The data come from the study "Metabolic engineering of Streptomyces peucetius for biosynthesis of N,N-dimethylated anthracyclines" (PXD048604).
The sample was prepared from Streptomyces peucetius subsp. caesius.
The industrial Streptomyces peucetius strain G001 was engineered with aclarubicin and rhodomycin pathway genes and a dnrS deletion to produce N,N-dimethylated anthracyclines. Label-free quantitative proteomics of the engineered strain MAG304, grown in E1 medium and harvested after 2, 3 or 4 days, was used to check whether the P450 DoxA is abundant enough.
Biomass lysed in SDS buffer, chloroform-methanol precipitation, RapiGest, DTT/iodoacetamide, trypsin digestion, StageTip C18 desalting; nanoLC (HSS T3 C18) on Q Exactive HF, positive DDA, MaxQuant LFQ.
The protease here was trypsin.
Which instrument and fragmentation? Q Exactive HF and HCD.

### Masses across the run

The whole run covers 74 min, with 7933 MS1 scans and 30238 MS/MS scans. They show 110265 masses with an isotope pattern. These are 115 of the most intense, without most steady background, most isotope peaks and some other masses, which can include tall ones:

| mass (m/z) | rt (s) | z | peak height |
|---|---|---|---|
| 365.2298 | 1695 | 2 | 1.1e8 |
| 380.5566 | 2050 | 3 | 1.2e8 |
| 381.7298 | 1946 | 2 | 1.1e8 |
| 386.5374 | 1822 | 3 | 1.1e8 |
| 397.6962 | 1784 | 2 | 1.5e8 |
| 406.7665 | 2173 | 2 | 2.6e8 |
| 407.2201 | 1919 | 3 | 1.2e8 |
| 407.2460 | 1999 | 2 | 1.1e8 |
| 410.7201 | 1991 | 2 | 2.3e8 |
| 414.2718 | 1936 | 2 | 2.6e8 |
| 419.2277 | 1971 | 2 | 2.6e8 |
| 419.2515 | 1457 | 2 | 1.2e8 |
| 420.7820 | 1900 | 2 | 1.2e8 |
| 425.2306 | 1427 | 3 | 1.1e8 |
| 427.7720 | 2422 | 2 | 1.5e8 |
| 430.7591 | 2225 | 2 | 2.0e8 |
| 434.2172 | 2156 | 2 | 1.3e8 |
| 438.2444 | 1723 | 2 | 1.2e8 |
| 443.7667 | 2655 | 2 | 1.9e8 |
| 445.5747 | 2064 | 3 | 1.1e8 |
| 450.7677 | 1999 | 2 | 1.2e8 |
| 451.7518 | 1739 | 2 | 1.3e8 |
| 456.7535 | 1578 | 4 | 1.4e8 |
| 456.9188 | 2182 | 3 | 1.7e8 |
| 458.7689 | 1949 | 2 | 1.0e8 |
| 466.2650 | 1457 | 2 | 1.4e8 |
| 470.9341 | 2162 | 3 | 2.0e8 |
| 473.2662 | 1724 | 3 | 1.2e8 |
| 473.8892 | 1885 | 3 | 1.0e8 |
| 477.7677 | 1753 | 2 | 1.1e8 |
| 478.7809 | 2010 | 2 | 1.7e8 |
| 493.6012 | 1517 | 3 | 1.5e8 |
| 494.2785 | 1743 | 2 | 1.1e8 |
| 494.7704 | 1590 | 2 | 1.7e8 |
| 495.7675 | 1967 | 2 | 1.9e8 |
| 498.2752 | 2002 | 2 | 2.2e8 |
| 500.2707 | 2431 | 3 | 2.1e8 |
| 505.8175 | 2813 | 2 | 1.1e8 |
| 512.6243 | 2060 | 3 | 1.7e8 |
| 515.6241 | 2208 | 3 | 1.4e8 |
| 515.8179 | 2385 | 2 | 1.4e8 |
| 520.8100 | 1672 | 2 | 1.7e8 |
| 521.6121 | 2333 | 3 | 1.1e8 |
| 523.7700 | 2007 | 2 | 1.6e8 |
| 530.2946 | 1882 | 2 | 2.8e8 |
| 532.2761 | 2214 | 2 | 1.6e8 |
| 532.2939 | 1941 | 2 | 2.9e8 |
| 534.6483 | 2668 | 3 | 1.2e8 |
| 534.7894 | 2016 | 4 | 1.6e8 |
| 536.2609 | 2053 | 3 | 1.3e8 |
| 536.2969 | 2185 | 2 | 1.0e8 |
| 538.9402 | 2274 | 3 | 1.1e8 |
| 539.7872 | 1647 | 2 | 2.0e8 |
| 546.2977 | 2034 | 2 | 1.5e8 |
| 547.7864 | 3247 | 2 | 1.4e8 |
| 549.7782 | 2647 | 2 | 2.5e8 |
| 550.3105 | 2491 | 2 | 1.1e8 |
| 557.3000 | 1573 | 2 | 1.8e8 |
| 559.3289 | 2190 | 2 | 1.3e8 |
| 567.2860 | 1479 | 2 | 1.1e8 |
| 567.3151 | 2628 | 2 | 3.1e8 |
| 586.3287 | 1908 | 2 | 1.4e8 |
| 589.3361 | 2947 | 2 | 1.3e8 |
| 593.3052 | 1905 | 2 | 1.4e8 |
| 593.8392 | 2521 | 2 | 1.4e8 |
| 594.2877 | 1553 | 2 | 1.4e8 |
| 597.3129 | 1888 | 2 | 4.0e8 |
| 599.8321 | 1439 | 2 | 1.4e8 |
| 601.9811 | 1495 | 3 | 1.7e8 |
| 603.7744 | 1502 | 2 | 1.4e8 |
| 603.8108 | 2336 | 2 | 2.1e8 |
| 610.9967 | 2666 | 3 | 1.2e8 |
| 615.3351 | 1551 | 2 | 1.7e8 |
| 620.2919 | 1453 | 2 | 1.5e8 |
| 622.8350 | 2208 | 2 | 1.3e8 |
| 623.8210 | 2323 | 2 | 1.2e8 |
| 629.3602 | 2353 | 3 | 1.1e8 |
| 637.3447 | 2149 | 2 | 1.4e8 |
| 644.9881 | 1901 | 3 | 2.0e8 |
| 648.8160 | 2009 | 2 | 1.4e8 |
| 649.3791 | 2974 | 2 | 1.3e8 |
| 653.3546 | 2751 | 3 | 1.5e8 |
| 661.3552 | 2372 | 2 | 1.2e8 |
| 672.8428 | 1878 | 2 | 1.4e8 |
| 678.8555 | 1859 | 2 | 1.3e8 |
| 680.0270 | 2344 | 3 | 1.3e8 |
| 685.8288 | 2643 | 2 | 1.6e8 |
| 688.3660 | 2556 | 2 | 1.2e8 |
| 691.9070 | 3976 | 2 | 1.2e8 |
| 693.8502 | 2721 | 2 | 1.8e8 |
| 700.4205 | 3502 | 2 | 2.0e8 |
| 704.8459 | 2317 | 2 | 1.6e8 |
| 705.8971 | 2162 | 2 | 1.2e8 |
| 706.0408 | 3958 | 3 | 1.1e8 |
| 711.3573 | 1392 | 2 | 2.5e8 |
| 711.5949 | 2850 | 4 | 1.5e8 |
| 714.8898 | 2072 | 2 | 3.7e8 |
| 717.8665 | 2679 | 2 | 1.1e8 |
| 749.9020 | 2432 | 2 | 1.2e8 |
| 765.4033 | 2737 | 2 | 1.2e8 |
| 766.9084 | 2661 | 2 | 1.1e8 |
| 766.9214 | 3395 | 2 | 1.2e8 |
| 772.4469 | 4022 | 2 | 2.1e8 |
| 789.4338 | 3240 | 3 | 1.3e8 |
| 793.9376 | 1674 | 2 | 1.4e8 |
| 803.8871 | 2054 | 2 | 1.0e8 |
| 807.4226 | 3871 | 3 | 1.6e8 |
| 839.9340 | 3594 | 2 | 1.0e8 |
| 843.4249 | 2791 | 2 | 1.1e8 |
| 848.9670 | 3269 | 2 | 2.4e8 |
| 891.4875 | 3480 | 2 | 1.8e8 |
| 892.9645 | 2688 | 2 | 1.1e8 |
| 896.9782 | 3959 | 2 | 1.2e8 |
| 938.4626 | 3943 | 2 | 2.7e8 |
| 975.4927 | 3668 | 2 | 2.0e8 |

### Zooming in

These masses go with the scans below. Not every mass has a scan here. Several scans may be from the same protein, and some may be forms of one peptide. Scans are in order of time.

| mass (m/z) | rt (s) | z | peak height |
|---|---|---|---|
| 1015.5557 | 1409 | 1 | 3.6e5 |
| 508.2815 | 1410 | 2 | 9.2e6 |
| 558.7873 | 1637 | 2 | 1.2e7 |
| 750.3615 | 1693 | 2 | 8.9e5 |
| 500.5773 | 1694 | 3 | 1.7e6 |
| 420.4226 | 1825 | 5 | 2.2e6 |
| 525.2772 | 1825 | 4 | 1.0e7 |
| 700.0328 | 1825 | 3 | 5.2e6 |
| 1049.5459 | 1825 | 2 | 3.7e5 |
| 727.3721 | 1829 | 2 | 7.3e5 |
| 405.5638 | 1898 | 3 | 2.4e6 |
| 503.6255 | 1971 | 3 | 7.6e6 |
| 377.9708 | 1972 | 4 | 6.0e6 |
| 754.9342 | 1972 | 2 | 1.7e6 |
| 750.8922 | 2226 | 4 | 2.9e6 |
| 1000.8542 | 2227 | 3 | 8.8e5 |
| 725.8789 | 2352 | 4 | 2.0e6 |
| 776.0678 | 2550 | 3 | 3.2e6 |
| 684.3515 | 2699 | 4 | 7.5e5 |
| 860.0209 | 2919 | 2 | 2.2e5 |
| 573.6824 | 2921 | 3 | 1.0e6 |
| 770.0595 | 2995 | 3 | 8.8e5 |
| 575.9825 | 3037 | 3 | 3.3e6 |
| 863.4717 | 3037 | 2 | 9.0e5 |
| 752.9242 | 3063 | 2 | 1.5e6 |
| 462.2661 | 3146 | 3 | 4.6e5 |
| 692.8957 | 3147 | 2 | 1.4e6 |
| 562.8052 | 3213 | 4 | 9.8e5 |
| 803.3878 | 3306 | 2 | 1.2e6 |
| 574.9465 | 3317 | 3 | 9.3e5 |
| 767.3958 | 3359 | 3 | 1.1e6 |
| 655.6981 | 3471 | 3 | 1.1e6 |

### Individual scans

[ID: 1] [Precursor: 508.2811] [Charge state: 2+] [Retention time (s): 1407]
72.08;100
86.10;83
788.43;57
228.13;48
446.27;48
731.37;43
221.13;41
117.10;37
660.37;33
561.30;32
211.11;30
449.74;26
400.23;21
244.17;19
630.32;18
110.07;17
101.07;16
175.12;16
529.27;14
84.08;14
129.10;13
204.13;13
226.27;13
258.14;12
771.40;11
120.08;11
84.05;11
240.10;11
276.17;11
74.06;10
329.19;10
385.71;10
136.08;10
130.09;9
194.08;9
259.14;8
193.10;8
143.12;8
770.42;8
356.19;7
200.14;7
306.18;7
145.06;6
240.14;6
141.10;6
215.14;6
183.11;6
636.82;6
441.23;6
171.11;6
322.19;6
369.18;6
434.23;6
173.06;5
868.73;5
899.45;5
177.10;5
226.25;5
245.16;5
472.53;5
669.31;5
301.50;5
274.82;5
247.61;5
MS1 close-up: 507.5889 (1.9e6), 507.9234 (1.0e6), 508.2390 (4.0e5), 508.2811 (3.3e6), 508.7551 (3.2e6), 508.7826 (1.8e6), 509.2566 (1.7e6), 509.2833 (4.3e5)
Fragment matches: {"175.12": "y1", "276.17": "y2", "446.27": "y4", "561.30": "y5", "660.37": "y6", "788.43": "y7", "228.13": "b2", "356.19": "b3", "259.14": "y2-NH3", "770.42": "y7-H2O", "771.40": "y7-NH3", "385.71": "y7-H2O++", "449.74": "y8-H2O++", "211.11": "b2-NH3", "200.14": "a2", "143.12": "int. GI-CO", "145.06": "int. DG-CO", "171.11": "int. GI", "173.06": "int. DG", "215.14": "int. IT", "72.08": "Imm-V", "74.06": "Imm-T", "84.05": "Imm-Q-NH3", "86.10": "Imm-L/I", "101.07": "Imm-Q"}
Candidate peptides:
- VQQVDGITR (prob. 0.99)
Protein: Lrp/AsnC ligand binding domain-containing protein (OGH68_26370, A0ABY6ICA3)

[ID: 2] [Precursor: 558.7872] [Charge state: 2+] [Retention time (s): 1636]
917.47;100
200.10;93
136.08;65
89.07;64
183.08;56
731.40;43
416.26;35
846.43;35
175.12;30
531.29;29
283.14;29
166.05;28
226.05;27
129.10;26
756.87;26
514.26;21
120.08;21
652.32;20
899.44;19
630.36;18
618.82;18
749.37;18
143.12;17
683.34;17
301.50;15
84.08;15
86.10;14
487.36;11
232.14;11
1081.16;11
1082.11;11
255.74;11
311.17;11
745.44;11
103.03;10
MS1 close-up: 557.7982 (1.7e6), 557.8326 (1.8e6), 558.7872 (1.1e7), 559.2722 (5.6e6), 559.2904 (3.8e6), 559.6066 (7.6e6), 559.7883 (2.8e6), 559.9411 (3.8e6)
Fragment matches: {"175.12": "y1", "232.14": "y2", "416.26": "y4", "531.29": "y5", "630.36": "y6", "731.40": "y7", "846.43": "y8", "917.47": "y9", "200.10": "b2", "514.26": "y5-NH3", "183.08": "b2-NH3", "86.10": "Imm-L/I"}
Candidate peptides:
- AQADTVDALGR (prob. 0.99)
Protein: Lrp/AsnC ligand binding domain-containing protein (OGH68_26370, A0ABY6ICA3)

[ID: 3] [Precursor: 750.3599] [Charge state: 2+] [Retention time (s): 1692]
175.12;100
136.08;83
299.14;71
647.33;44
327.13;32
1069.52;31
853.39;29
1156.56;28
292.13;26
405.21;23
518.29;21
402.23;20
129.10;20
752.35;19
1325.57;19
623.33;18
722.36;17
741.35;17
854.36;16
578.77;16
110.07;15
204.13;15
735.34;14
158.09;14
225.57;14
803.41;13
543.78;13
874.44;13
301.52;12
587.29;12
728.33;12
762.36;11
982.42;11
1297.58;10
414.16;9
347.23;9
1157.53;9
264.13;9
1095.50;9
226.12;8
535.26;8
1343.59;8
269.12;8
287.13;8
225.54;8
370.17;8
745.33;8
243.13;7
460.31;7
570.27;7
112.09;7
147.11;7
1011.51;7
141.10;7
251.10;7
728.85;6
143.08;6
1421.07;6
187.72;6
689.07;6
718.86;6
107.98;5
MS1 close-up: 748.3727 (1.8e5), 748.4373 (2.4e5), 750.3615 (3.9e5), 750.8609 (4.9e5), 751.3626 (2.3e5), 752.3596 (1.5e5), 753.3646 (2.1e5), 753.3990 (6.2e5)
Fragment matches: {"175.12": "y1", "405.21": "y3", "518.29": "y4", "647.33": "y5", "762.36": "y6", "543.78": "y9++", "587.29": "y10++", "327.13": "b2", "414.16": "b3", "853.39": "b7", "982.42": "b8", "1095.50": "b9", "1325.57": "b11", "158.09": "y1-NH3", "287.13": "y2-NH3", "745.33": "y6-NH3", "1069.52": "y9-NH3", "535.26": "y9-NH3++", "1156.56": "y10-NH3", "578.77": "y10-NH3++", "299.14": "a2", "741.35": "prec-H2O++", "243.13": "int. EL", "251.10": "int. YS", "112.09": "Imm-R-NH3", "136.08": "Imm-Y"}
Candidate peptides:
- YYSPARDELTER (prob. 0.99)
Protein: WYL domain-containing protein (OGH68_06835, A0ABY6I2K8)

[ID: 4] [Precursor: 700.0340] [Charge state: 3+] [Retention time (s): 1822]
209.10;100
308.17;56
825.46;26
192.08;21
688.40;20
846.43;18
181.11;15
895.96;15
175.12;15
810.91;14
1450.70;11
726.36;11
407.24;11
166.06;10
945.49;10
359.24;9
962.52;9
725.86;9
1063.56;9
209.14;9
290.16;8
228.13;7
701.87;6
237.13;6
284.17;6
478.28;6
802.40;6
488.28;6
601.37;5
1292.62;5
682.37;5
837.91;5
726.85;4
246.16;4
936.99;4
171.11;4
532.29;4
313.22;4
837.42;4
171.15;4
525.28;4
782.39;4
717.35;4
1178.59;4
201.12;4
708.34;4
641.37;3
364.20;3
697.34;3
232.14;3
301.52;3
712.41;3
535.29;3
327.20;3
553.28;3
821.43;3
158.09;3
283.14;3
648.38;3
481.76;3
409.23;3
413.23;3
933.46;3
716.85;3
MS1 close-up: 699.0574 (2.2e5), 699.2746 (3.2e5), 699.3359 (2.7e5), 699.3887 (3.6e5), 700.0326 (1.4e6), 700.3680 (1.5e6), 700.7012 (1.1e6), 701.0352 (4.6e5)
Fragment matches: {"175.12": "y1", "246.16": "y2", "359.24": "y3", "488.28": "y4", "601.37": "y5", "688.40": "y6", "825.46": "y7", "413.23": "y7++", "962.52": "y8", "481.76": "y8++", "1063.56": "y9", "532.29": "y9++", "1178.59": "y10", "1292.62": "y11", "697.34": "y12++", "1450.70": "y13", "725.86": "y13++", "782.39": "y14++", "810.91": "y15++", "846.43": "y16++", "895.96": "y17++", "945.49": "y18++", "209.10": "b2", "308.17": "b3", "407.24": "b4", "478.28": "b5", "535.29": "b6", "648.38": "b7", "158.09": "y1-NH3", "716.85": "y13-H2O++", "717.35": "y13-NH3++", "802.40": "y15-NH3++", "837.42": "y16-H2O++", "837.91": "y16-NH3++", "936.99": "y18-NH3++", "290.16": "b3-H2O", "181.11": "a2", "171.11": "int. VA", "201.12": "int. SI", "228.13": "int. VAG", "237.13": "int. HV", "327.20": "int. VVAG", "726.36": "y13++ 13C"}
Candidate peptides:
- AHVVAGIGTNDTHHSIELAR (prob. 0.99)

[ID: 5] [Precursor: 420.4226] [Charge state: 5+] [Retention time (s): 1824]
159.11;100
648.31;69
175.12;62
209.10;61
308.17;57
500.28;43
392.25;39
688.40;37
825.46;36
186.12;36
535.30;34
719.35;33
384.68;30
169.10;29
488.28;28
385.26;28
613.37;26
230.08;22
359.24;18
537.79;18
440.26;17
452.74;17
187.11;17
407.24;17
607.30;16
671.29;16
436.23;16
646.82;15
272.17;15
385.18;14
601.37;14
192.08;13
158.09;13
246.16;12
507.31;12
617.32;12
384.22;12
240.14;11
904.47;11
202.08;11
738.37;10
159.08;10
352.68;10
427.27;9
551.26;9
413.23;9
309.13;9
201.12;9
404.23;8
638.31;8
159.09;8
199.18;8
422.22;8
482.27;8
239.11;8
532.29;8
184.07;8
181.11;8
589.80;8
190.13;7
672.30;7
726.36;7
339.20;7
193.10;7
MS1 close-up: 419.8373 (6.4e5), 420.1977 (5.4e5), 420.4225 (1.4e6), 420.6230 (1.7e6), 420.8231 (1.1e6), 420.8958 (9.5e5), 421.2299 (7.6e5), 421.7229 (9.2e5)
The same neutral mass as scan 4, in a different charge state and at about the same time. Shared peaks include scan 4's y2, y3, y4, y5, y6, y7, y7++ and y9++.
Fragment matches: {"175.12": "y1", "246.16": "y2", "359.24": "y3", "488.28": "y4", "601.37": "y5", "688.40": "y6", "825.46": "y7", "413.23": "y7++", "532.29": "y9++", "589.80": "y10++", "646.82": "y11++", "209.10": "b2", "308.17": "b3", "407.24": "b4", "535.30": "b6", "158.09": "y1-NH3", "404.23": "y7-H2O++", "638.31": "y11-NH3++", "181.11": "a2", "507.31": "a6"}
Candidate peptides:
- AHVVAGIGTNDTHHSIELAR (prob. 0.99)

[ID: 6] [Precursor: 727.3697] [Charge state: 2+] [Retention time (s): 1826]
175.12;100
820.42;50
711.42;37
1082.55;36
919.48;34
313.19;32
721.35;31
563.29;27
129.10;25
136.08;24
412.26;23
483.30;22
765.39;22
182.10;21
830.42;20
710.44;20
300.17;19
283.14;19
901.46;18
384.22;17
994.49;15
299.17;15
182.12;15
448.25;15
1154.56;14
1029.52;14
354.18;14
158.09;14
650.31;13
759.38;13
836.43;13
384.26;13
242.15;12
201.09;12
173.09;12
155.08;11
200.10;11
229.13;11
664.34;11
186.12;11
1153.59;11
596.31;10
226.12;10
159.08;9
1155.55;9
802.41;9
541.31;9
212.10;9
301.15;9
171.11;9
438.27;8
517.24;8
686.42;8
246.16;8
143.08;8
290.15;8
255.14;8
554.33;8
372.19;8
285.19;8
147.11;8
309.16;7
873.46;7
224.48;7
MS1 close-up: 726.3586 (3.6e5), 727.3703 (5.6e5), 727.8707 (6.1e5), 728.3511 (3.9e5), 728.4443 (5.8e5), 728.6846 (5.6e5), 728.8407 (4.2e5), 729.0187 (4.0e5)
Fragment matches: {"175.12": "y1", "246.16": "y2", "448.25": "y4", "650.31": "y6", "721.35": "y7", "820.42": "y8", "919.48": "y9", "1082.55": "y10", "1153.59": "y11", "200.10": "b3", "301.15": "b4", "372.19": "b5", "158.09": "y1-NH3", "229.13": "y2-NH3", "802.41": "y8-H2O", "283.14": "b4-H2O", "354.18": "b5-H2O", "517.24": "b6-H2O", "155.08": "int. AT-H2O", "159.08": "int. AS", "171.11": "int. VA", "173.09": "int. AT", "136.08": "Imm-Y"}
Candidate peptides:
- AGATAYVVASDTTAR (prob. 0.99)
Looks chimeric with: DGRPVAYAAQC[Carbamidomethyl]GTATTPAGYR, 3+, precursor 728.35. Ions: y5 563.29, b6 596.31, y6 664.34, b7 759.38, y7 765.39, b8 830.42, y8 836.43, b9 901.46, y10 994.49, b10 1029.52

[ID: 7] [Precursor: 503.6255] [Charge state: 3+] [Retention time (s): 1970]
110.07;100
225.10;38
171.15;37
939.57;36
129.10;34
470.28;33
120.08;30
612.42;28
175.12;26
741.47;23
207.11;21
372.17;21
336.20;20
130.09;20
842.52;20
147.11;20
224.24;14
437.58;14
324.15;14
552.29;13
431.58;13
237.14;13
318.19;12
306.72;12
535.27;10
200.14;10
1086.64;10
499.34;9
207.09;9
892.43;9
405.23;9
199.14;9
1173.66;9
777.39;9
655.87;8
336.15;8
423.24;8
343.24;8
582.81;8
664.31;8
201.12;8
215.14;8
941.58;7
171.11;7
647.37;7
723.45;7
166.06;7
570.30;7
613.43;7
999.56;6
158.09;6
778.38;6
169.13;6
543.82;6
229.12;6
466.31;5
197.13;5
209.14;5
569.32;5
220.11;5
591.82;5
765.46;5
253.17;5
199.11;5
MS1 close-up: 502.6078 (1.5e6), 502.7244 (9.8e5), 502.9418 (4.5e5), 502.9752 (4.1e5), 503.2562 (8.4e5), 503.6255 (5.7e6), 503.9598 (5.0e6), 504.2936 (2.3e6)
Fragment matches: {"147.11": "y1", "343.24": "y3", "499.34": "y4", "612.42": "y5", "306.72": "y5++", "741.47": "y6", "842.52": "y7", "939.57": "y8", "470.28": "y8++", "1086.64": "y9", "543.82": "y9++", "1173.66": "y10", "655.87": "y11++", "437.58": "y11+++", "199.14": "b2", "336.20": "b3", "423.24": "b4", "570.30": "b5", "129.10": "y1-H2O", "130.09": "y1-NH3", "723.45": "y6-H2O", "318.19": "b3-H2O", "405.23": "b4-H2O", "552.29": "b5-H2O", "171.15": "a2", "169.13": "int. PV-CO", "171.11": "int. PT-CO", "197.13": "int. PV", "199.11": "int. PT", "207.09": "int. HS-H2O", "209.14": "int. VH-CO", "225.10": "int. HS", "237.14": "int. VH", "372.17": "int. HSF", "110.07": "Imm-H", "120.08": "Imm-F"}
Candidate peptides:
- VVHSFPTEIRPVK (prob. 0.99)

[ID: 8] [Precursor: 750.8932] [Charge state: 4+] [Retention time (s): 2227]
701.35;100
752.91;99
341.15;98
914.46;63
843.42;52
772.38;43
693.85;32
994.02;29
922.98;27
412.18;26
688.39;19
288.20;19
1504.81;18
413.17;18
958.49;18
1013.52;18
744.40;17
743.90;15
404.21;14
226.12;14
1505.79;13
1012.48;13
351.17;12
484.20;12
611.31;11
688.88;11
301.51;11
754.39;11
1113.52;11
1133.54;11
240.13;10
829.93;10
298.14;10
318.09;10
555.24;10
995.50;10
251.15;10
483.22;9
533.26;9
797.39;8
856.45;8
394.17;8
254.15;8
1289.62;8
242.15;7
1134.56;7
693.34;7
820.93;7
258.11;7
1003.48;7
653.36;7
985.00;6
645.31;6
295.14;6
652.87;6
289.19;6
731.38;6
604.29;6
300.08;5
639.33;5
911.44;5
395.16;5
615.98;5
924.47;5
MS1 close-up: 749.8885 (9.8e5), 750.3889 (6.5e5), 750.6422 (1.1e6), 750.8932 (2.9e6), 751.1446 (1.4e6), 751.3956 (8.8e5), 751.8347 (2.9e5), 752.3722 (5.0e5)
Fragment matches: {"289.19": "y3", "404.21": "y4", "533.26": "y5", "604.29": "y6", "701.35": "y7", "351.17": "y7++", "772.38": "y8", "843.42": "y9", "914.46": "y10", "1013.52": "y11", "652.87": "b13++", "688.39": "b14++", "1504.81": "b15", "752.91": "b15++", "829.93": "b17++", "922.98": "b19++", "958.49": "b20++", "639.33": "b20+++", "994.02": "b21++", "240.13": "b2-H2O", "743.90": "b15-H2O++", "744.40": "b15-NH3++", "820.93": "b17-H2O++", "856.45": "b18-H2O++", "985.00": "b21-H2O++", "226.12": "int. PGA", "242.15": "int. AAV", "258.11": "int. ADA", "298.14": "int. PEA", "341.15": "int. PGAD", "412.18": "int. PGADA", "413.17": "int. PAED", "483.22": "int. PGADAA", "484.20": "int. PAEDA", "555.24": "int. PAEDAA"}
Candidate peptides:
- EKLGVGVRPEAPAAEPGADAAVAAAPAEDAAK selected as M+1 (prob. 0.90)

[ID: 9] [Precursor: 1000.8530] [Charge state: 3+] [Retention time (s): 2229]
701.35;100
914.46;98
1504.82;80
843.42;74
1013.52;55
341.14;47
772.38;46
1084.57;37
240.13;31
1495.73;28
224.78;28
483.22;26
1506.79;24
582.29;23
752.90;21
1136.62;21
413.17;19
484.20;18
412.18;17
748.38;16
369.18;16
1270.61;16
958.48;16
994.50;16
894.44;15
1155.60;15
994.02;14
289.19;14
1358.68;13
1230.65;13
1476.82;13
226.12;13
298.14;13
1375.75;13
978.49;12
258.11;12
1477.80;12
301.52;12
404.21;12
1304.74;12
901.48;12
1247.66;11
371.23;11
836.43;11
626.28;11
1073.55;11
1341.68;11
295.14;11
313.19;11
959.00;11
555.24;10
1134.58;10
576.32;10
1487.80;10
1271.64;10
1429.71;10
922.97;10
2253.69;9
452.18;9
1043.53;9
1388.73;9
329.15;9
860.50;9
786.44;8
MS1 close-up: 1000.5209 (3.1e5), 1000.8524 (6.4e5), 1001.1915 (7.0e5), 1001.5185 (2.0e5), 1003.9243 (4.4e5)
Fragment matches: {"289.19": "y3", "404.21": "y4", "701.35": "y7", "772.38": "y8", "843.42": "y9", "914.46": "y10", "1013.52": "y11", "1084.57": "y12", "1155.60": "y13", "1270.61": "y14", "1341.68": "y15", "1495.73": "y17", "748.38": "y17++", "371.23": "b3", "1136.62": "b11", "1304.74": "b13", "1375.75": "b14", "1504.82": "b15", "752.90": "b15++", "922.97": "b19++", "958.48": "b20++", "994.02": "b21++", "1043.53": "b22++", "240.13": "b2-H2O", "1487.80": "b15-NH3", "1476.82": "a15", "994.50": "prec-H2O+++", "226.12": "int. PGA", "258.11": "int. ADA", "298.14": "int. PEA", "329.15": "int. ADAA", "341.14": "int. PGAD", "369.18": "int. EAPA", "412.18": "int. PGADA", "413.17": "int. PAED", "483.22": "int. PGADAA", "484.20": "int. PAEDA", "555.24": "int. PAEDAA"}
Candidate peptides:
- EKLGVGVRPEAPAAEPGADAAVAAAPAEDAAK selected as M+1 (prob. 0.99)

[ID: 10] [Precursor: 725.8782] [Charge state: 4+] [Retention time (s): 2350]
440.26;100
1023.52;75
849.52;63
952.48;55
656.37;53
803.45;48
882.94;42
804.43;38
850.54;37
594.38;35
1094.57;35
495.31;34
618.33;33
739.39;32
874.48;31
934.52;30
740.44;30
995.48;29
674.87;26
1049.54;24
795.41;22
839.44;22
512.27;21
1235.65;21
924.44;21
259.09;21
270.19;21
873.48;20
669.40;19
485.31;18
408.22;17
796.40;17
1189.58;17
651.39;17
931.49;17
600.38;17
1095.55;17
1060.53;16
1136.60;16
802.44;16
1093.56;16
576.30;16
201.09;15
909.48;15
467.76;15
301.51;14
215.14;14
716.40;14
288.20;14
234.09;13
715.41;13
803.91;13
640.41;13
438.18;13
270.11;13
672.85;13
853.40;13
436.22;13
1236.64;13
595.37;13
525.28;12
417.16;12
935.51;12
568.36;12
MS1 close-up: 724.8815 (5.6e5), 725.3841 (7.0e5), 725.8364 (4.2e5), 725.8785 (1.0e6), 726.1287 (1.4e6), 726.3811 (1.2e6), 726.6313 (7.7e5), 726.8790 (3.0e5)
Fragment matches: {"440.26": "y4", "568.36": "y5", "669.40": "y6", "740.44": "y7", "934.52": "y9", "467.76": "y9++", "1049.54": "y10", "525.28": "y10++", "1235.65": "y12", "618.33": "y12++", "674.87": "y13++", "739.39": "y14++", "803.91": "y15++", "839.44": "y16++", "882.94": "y17++", "270.19": "b2", "495.31": "b4", "594.38": "b5", "651.39": "b6", "952.48": "b9", "1023.52": "b10", "512.27": "b10++", "1136.60": "b11", "795.41": "y15-NH3++", "201.09": "int. AE", "259.09": "int. EE", "417.16": "int. SAEE"}
Candidate peptides:
- RLPQVGEGDALSAEEISVDGHATKPPAR (prob. 0.99)

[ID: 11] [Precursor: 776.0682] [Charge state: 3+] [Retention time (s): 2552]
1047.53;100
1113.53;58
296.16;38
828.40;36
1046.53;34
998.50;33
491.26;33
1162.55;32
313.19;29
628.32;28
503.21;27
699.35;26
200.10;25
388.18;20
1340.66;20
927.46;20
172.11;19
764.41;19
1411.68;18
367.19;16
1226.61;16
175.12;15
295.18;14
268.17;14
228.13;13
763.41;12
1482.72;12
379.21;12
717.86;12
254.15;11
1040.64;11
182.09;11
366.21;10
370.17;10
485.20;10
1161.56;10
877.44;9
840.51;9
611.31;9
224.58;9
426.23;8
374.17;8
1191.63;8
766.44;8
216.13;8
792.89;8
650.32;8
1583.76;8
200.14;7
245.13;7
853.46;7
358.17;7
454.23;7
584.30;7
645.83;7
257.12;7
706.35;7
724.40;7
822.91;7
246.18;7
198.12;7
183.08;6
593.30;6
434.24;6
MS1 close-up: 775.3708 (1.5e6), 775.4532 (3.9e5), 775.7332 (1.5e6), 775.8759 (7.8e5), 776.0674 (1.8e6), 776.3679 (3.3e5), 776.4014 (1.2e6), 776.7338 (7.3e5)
Fragment matches: {"175.12": "y1", "434.24": "y4", "491.26": "y5", "628.32": "y6", "699.35": "y7", "828.40": "y8", "927.46": "y9", "998.50": "y10", "1113.53": "y11", "1226.61": "y12", "1340.66": "y13", "1411.68": "y14", "706.35": "y14++", "1482.72": "y15", "1583.76": "y16", "877.44": "y18++", "200.10": "b2", "313.19": "b3", "182.09": "b2-H2O", "183.08": "b2-NH3", "295.18": "b3-H2O", "296.16": "b3-NH3", "366.21": "b4-H2O", "367.19": "b4-NH3", "454.23": "b5-NH3", "611.31": "b7-H2O", "724.40": "b8-H2O", "172.11": "a2", "200.14": "int. NI-CO", "228.13": "int. NI", "257.12": "int. AAN", "358.17": "int. TAAN"}
Candidate peptides:
- QALASTGLTAANIDAVEAHGTGTR selected as M+1 (prob. 0.99)

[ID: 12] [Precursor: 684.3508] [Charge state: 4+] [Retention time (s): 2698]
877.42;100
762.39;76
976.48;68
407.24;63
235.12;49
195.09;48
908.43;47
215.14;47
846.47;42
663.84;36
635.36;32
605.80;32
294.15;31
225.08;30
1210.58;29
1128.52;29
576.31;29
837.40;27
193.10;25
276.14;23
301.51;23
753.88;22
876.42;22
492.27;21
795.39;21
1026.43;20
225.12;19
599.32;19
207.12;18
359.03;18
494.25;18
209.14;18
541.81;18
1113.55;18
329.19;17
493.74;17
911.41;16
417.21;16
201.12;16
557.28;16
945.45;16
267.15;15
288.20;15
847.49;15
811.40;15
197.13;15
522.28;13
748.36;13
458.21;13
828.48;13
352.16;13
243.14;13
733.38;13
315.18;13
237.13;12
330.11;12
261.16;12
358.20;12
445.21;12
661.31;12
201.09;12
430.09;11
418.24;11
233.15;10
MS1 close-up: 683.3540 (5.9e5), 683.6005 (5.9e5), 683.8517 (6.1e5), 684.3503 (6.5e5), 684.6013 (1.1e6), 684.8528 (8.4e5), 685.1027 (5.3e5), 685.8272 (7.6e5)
Fragment matches: {"418.24": "y4", "576.31": "y6", "762.39": "y7", "877.42": "y8", "976.48": "y9", "1113.55": "y10", "557.28": "y10++", "1210.58": "y11", "605.80": "y11++", "876.42": "y16++", "195.09": "b2", "294.15": "b3", "407.24": "b4", "846.47": "b8", "492.27": "b9++", "541.81": "b10++", "599.32": "b11++", "663.84": "b12++", "276.14": "b3-H2O", "358.20": "b7-H2O++", "828.48": "b8-H2O", "753.88": "b14-H2O++", "197.13": "int. TL-H2O", "207.12": "int. PH-CO", "209.14": "int. HV-CO", "215.14": "int. TL", "235.12": "int. PH", "237.13": "int. HV", "352.16": "int. HVD"}
Candidate peptides:
- HGVLPQTLHVDEPTPHVDWSASGVR (prob. 0.99)

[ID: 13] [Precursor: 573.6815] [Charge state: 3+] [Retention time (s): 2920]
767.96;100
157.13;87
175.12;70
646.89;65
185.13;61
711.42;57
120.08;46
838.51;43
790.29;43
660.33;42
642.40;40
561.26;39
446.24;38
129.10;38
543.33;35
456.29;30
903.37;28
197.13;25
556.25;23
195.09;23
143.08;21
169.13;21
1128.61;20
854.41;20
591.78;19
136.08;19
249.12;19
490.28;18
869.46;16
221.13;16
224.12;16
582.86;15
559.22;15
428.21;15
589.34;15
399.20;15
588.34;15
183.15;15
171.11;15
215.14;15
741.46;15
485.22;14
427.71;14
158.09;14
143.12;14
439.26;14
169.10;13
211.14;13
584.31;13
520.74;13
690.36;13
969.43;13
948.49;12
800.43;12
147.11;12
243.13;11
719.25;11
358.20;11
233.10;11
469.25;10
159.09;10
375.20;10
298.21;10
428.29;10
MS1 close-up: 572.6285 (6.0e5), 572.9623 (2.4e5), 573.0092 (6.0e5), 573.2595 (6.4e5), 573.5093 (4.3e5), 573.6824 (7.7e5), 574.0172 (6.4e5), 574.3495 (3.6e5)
Fragment matches: {"175.12": "y1", "456.29": "y4", "543.33": "y5", "642.40": "y6", "741.46": "y7", "838.51": "y8", "582.86": "y11++", "646.89": "y12++", "711.42": "y13++", "767.96": "y14++", "185.13": "b2", "298.21": "b3", "158.09": "y1-NH3", "439.26": "y4-NH3", "157.13": "a2", "169.13": "int. PV-CO", "183.15": "int. IP-CO", "197.13": "int. PV", "211.14": "int. IP", "215.14": "int. LE-CO", "243.13": "int. LE", "428.21": "int. LEQG"}
Candidate peptides:
- ALLEQGRIPVVSPIAR (prob. 0.99)

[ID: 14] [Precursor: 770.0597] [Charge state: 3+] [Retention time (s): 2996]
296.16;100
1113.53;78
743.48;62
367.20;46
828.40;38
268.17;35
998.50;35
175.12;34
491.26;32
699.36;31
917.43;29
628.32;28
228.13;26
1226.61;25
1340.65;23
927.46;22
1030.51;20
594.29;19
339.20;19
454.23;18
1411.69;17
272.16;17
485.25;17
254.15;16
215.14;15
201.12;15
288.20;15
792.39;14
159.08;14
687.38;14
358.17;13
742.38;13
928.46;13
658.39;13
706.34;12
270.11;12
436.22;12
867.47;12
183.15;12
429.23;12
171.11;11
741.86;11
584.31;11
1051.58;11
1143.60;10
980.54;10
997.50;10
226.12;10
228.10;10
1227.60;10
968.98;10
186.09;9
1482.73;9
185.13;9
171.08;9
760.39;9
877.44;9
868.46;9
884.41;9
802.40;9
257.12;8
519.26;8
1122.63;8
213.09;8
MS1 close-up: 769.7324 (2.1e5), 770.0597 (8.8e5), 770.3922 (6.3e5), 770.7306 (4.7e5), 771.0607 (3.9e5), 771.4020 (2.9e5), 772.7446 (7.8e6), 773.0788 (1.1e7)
Fragment matches: {"175.12": "y1", "491.26": "y5", "628.32": "y6", "699.36": "y7", "828.40": "y8", "927.46": "y9", "998.50": "y10", "1113.53": "y11", "1226.61": "y12", "1340.65": "y13", "1411.69": "y14", "706.34": "y14++", "1482.73": "y15", "741.86": "y15++", "792.39": "y16++", "877.44": "y18++", "296.16": "b3", "367.20": "b4", "454.23": "b5", "436.22": "b5-H2O", "594.29": "b7-H2O", "268.17": "a3", "339.20": "a4", "159.08": "int. AS", "171.11": "int. GL", "185.13": "int. AL", "186.09": "int. AN", "215.14": "int. LT", "228.13": "int. NI", "254.15": "int. LAS-H2O", "257.12": "int. AAN", "272.16": "int. LAS", "358.17": "int. TAAN"}
Candidate peptides:
- [Gln->pyro-Glu]-QALASTGLTAANIDAVEAHGTGTR (prob. 0.99)

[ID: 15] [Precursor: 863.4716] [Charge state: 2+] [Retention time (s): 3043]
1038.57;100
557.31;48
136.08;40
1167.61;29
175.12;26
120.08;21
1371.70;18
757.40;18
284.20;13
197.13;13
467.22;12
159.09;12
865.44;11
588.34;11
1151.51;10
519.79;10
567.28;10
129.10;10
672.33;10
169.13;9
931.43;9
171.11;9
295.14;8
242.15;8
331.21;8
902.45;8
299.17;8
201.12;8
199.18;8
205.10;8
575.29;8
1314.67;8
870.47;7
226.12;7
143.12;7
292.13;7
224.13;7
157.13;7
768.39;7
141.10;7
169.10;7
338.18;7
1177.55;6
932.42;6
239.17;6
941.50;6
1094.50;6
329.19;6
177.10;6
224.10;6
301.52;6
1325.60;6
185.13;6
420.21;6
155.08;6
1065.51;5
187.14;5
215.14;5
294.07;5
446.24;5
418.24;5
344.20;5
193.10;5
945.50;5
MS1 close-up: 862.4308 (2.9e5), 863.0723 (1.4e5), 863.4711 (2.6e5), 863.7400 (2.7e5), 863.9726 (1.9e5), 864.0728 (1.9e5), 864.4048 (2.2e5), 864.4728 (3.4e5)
Fragment matches: {"175.12": "y1", "757.40": "y7", "870.47": "y8", "941.50": "y9", "1038.57": "y10", "519.79": "y10++", "1167.61": "y11", "1314.67": "y12", "1371.70": "y13", "171.11": "b2", "284.20": "b3", "143.12": "a2", "242.15": "int. GLA", "299.17": "int. GLAG", "120.08": "Imm-F"}
Candidate peptides:
- LGLAGFEPAISSGHLTR (prob. 0.99)

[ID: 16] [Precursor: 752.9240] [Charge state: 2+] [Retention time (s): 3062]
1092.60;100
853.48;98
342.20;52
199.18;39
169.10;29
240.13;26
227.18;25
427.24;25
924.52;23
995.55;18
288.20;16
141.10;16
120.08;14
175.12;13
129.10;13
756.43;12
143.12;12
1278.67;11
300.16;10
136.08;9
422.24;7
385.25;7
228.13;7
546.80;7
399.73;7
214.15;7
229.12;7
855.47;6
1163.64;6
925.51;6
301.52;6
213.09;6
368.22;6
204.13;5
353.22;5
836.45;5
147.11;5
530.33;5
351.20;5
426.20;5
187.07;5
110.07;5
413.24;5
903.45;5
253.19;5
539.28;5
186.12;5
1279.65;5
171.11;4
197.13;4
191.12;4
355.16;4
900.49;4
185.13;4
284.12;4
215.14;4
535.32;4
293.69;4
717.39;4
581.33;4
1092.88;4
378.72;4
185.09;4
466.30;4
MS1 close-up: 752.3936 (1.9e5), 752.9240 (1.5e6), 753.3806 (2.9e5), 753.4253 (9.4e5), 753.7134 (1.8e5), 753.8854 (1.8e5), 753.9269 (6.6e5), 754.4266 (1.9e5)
Fragment matches: {"175.12": "y1", "288.20": "y2", "530.33": "y4", "756.43": "y6", "853.48": "y7", "427.24": "y7++", "924.52": "y8", "995.55": "y9", "1092.60": "y10", "546.80": "y10++", "1163.64": "y11", "1278.67": "y12", "227.18": "b2", "342.20": "b3", "413.24": "b4", "581.33": "b6", "836.45": "y7-NH3", "199.18": "a2", "385.25": "a4", "141.10": "int. AP-CO", "169.10": "int. AP", "187.07": "int. DA", "229.12": "int. LD", "240.13": "int. APA", "284.12": "int. DAP", "300.16": "int. LDA", "355.16": "int. DAPA"}
Candidate peptides:
- LLDAPAAPPEIELR (prob. 0.99)
Protein: WYL domain-containing protein (OGH68_06835, A0ABY6I2K8)

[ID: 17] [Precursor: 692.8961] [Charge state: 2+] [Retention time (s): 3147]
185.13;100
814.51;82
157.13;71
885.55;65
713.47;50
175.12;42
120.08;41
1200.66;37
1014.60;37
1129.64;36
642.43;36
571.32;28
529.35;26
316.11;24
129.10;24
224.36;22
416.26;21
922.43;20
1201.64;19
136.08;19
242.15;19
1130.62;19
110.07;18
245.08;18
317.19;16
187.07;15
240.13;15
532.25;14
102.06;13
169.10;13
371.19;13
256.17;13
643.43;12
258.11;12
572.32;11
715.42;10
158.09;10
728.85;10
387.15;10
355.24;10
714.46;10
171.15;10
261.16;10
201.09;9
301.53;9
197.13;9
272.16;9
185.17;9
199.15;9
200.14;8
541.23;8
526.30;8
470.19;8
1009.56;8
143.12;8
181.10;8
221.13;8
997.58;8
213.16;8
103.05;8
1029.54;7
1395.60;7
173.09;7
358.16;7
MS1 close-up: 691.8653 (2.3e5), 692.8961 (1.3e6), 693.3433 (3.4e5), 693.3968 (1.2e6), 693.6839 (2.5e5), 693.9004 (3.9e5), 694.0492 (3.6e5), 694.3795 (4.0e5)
Fragment matches: {"175.12": "y1", "317.19": "y3", "416.26": "y4", "529.35": "y5", "642.43": "y6", "713.47": "y7", "814.51": "y8", "885.55": "y9", "1014.60": "y10", "1200.66": "y12", "185.13": "b2", "256.17": "b3", "371.19": "b4", "158.09": "y1-NH3", "997.58": "y10-NH3", "157.13": "a2", "173.09": "int. AT", "185.17": "int. LV-CO", "187.07": "int. AD", "201.09": "int. EA", "213.16": "int. LV", "242.15": "int. VAA", "245.08": "int. DE", "258.11": "int. AAD", "316.11": "int. ADE", "355.24": "int. LVAA", "387.15": "int. AADE", "102.06": "Imm-E"}
Candidate peptides:
- LAADEATALLVAAR (prob. 0.99)
Protein: WYL domain-containing protein (OGH68_06835, A0ABY6I2K8)

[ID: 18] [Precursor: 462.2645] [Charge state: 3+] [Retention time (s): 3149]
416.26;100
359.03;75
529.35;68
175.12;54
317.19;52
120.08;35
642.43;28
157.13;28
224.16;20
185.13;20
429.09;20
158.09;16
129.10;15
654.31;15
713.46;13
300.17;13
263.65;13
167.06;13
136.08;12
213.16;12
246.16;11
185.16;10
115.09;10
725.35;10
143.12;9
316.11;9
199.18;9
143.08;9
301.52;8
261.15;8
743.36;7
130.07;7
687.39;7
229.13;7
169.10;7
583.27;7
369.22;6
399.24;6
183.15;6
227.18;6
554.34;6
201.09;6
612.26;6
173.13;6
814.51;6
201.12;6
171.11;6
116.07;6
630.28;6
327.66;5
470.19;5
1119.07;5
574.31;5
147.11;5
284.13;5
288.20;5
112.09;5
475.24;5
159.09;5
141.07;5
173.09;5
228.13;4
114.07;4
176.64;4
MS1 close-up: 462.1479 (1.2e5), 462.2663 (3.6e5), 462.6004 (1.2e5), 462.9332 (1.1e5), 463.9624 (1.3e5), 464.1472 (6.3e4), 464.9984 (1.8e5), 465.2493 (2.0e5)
The same neutral mass as scan 17, at another charge and at about the same time. Shared peaks include that scan's b2, y1, y3, y4, y5, y6, y7 and y8.
Fragment matches: {"175.12": "y1", "246.16": "y2", "317.19": "y3", "416.26": "y4", "529.35": "y5", "642.43": "y6", "713.46": "y7", "814.51": "y8", "185.13": "b2", "743.36": "b8", "158.09": "y1-NH3", "229.13": "y2-NH3", "300.17": "y3-NH3", "399.24": "y4-NH3", "654.31": "b7-H2O", "725.35": "b8-H2O", "157.13": "a2", "115.09": "int. AA-CO", "143.08": "int. AA", "143.12": "int. VA-CO", "171.11": "int. VA", "173.09": "int. AT", "185.16": "int. LV-CO", "201.09": "int. EA", "213.16": "int. LV", "316.11": "int. ADE", "112.09": "Imm-R-NH3"}
Candidate peptides:
- LAADEATALLVAAR (prob. 0.99)
Protein: WYL domain-containing protein (OGH68_06835, A0ABY6I2K8)

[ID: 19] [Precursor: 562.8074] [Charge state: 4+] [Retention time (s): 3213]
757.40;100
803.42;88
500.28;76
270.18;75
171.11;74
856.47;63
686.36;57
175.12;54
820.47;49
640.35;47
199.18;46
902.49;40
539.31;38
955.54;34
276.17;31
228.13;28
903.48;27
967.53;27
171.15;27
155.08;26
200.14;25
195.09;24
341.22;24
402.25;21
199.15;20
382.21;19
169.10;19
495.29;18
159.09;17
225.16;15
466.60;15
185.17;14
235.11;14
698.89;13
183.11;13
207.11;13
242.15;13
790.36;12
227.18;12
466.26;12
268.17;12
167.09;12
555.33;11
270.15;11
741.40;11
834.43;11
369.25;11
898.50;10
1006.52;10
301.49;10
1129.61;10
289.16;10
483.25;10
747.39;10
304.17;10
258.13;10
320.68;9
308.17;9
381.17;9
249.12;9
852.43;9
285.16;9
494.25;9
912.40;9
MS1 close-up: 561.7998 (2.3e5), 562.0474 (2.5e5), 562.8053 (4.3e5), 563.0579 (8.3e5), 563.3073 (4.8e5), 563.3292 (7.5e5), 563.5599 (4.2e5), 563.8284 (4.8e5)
Fragment matches: no ion series assigned
Candidate peptides: no reliable match

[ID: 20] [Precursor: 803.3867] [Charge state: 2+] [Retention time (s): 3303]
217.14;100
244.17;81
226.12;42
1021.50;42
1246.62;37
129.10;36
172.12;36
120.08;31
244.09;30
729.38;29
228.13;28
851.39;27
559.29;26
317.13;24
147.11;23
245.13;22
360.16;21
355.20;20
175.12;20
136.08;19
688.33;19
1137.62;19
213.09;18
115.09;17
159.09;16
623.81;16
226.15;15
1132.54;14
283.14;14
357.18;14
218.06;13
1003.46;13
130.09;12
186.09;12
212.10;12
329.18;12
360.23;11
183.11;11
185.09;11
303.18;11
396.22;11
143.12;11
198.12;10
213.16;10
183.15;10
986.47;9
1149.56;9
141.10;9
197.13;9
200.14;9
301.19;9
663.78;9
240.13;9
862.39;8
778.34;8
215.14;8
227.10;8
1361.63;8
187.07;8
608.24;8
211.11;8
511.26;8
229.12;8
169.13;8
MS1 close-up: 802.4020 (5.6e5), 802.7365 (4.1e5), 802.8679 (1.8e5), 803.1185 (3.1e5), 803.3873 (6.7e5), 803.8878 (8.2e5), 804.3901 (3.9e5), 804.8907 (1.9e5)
Fragment matches: {"147.11": "y1", "244.17": "y2", "559.29": "y4", "688.33": "y5", "851.39": "y6", "1021.50": "y8", "511.26": "y8++", "1149.56": "y9", "1246.62": "y10", "623.81": "y10++", "1361.63": "y11", "245.13": "b2", "360.16": "b3", "129.10": "y1-H2O", "130.09": "y1-NH3", "226.15": "y2-H2O", "355.20": "y3-H2O", "1132.54": "y9-NH3", "217.14": "a2", "185.09": "int. DP-CO", "186.09": "int. QG", "198.12": "int. PQ-CO", "213.09": "int. DP", "226.12": "int. PQ", "227.10": "int. EP", "229.12": "int. LD", "283.14": "int. PQG", "396.22": "int. PQGL", "608.24": "int. YEWE", "136.08": "Imm-Y", "159.09": "Imm-W"}
Candidate peptides:
- MLDPQGLYEWEPK (prob. 0.99)

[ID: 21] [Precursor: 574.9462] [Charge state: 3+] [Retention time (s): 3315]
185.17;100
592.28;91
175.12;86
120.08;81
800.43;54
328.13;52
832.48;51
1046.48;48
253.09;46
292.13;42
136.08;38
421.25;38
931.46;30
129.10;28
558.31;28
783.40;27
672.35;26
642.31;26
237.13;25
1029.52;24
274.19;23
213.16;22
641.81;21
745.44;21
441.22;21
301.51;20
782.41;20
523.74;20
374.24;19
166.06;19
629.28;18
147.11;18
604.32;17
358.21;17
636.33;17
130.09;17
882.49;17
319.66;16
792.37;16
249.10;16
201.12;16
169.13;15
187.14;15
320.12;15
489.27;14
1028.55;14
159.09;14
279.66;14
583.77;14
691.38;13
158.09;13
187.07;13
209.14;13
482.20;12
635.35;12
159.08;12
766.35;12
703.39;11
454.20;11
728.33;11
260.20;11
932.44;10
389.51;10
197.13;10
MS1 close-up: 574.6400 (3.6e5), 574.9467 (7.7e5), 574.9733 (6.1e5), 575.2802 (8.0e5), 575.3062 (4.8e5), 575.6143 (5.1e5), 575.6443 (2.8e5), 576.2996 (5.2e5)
Fragment matches: {"175.12": "y1", "274.19": "y2", "421.25": "y3", "558.31": "y4", "279.66": "y4++", "672.35": "y5", "931.46": "y7", "1046.48": "y8", "523.74": "y8++", "592.28": "y9++", "641.81": "y10++", "328.13": "b3", "441.22": "b4", "792.37": "b7", "158.09": "y1-NH3", "185.17": "int. LV-CO", "209.14": "int. VH-CO", "213.16": "int. LV", "237.13": "int. VH", "253.09": "int. HD", "120.08": "Imm-F", "642.31": "y10++ 13C"}
Candidate peptides:
- C[Pyro-carbamidomethyl]ALLVHDMQNHFVR (prob. 0.70)

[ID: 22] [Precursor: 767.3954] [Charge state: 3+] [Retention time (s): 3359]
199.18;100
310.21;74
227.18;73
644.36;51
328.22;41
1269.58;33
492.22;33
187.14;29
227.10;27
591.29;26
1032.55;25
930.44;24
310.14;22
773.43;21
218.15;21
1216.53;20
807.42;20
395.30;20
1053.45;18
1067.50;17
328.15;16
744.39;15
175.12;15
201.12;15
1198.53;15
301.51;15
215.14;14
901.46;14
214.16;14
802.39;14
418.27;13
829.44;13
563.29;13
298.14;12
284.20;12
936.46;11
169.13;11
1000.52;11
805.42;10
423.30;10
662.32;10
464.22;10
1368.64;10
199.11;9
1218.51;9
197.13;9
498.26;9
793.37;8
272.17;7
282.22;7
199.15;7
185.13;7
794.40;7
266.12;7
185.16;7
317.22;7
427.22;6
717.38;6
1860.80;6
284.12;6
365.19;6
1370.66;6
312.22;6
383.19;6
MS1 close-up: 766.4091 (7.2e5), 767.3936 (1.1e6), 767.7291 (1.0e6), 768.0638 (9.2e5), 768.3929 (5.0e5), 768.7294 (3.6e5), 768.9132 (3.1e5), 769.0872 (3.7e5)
Fragment matches: {"218.15": "y2", "317.22": "y3", "418.27": "y4", "644.36": "y6", "807.42": "y7", "936.46": "y8", "1067.50": "y9", "1198.53": "y10", "1269.58": "y11", "1368.64": "y12", "930.44": "y17++", "227.18": "b2", "328.22": "b3", "201.12": "y2-NH3", "310.21": "b3-H2O", "423.30": "b4-H2O", "199.18": "a2", "187.14": "int. LT-CO", "197.13": "int. LT-H2O", "199.11": "int. PE-CO", "215.14": "int. LT", "227.10": "int. PE", "266.12": "int. AGH", "298.14": "int. PEA", "328.15": "int. PET", "365.19": "int. AGHV", "427.22": "int. PETV", "492.22": "int. PEAGH"}
Candidate peptides:
- LLTLPEAGHVAMMEYPETVAK (prob. 0.99)

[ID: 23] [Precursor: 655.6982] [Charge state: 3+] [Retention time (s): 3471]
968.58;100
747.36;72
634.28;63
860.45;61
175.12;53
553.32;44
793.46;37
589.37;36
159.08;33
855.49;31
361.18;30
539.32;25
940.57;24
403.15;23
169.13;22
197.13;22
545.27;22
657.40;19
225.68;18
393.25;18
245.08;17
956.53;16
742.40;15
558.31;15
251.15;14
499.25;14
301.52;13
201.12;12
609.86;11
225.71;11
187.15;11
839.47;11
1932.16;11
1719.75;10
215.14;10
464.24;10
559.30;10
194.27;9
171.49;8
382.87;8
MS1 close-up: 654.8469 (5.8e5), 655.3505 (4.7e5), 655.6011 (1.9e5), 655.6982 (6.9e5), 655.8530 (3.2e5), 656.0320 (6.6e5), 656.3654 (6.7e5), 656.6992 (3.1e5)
Fragment matches: {"175.12": "y1", "361.18": "y3", "634.28": "y6", "747.36": "y7", "860.45": "y8", "499.25": "y9++", "215.14": "b2", "742.40": "b6", "855.49": "b7", "968.58": "b8", "553.32": "b9++", "609.86": "b10++", "197.13": "b2-H2O", "657.40": "b11-H2O++", "187.15": "a2", "251.15": "int. LH"}
Candidate peptides:
- TLLREELLHLIGTDADR (prob. 0.99)
Looks chimeric with: SAEDIGFPVFVK, 2+, precursor 654.85. Ions: b2 159.08, y3 393.25, b4 403.15, y5 589.37, y7 793.46

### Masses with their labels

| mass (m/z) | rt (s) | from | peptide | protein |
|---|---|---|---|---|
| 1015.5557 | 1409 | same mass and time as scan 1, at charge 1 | VQQVDGITR | Lrp/AsnC ligand binding domain-containing protein (A0ABY6ICA3) |
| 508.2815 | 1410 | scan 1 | VQQVDGITR | Lrp/AsnC ligand binding domain-containing protein (A0ABY6ICA3) |
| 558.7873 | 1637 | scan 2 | AQADTVDALGR | Lrp/AsnC ligand binding domain-containing protein (A0ABY6ICA3) |
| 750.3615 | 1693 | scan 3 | YYSPARDELTER | WYL domain-containing protein (A0ABY6I2K8) |
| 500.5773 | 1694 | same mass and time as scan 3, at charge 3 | YYSPARDELTER | WYL domain-containing protein (A0ABY6I2K8) |
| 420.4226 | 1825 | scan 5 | AHVVAGIGTNDTHHSIELAR | - |
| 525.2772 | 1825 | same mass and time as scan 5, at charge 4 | AHVVAGIGTNDTHHSIELAR | - |
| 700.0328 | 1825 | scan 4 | AHVVAGIGTNDTHHSIELAR | - |
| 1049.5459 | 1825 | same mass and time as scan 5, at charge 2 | AHVVAGIGTNDTHHSIELAR | - |
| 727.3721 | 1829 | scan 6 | AGATAYVVASDTTAR | - |
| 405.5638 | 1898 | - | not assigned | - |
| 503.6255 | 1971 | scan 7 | VVHSFPTEIRPVK | - |
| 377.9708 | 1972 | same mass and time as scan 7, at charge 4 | VVHSFPTEIRPVK | - |
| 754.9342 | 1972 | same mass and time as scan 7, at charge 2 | VVHSFPTEIRPVK | - |
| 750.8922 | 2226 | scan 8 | EKLGVGVRPEAPAAEPGADAAVAAAPAEDAAK selected as M+1 | - |
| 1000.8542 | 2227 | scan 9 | EKLGVGVRPEAPAAEPGADAAVAAAPAEDAAK selected as M+1 | - |
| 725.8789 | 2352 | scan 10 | RLPQVGEGDALSAEEISVDGHATKPPAR | - |
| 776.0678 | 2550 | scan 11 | QALASTGLTAANIDAVEAHGTGTR selected as M+1 | - |
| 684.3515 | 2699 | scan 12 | HGVLPQTLHVDEPTPHVDWSASGVR | - |
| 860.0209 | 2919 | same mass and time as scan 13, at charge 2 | ALLEQGRIPVVSPIAR | - |
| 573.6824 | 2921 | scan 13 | ALLEQGRIPVVSPIAR | - |
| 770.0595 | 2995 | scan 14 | [Gln->pyro-Glu]-QALASTGLTAANIDAVEAHGTGTR | - |
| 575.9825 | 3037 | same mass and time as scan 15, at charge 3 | LGLAGFEPAISSGHLTR | - |
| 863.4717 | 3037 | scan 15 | LGLAGFEPAISSGHLTR | - |
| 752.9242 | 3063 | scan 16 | LLDAPAAPPEIELR | WYL domain-containing protein (A0ABY6I2K8) |
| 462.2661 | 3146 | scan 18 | LAADEATALLVAAR | WYL domain-containing protein (A0ABY6I2K8) |
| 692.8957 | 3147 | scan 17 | LAADEATALLVAAR | WYL domain-containing protein (A0ABY6I2K8) |
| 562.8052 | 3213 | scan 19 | not assigned | - |
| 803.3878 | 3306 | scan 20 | MLDPQGLYEWEPK | - |
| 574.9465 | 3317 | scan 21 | C[Pyro-carbamidomethyl]ALLVHDMQNHFVR (uncertain) | - |
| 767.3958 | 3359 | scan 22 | LLTLPEAGHVAMMEYPETVAK | - |
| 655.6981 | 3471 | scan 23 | TLLREELLHLIGTDADR | - |

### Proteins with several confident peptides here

- Scans 1 and 2: 2 peptides of Lrp/AsnC ligand binding domain-containing protein (OGH68_26370, A0ABY6ICA3). These scans cover residues 44-54 and 60-68 of its 77 residues.
- Scans 3, 16, 17 and 18: 3 peptides of WYL domain-containing protein (OGH68_06835, A0ABY6I2K8). These scans cover residues 88-101, 166-177 and 215-228 of its 334 residues.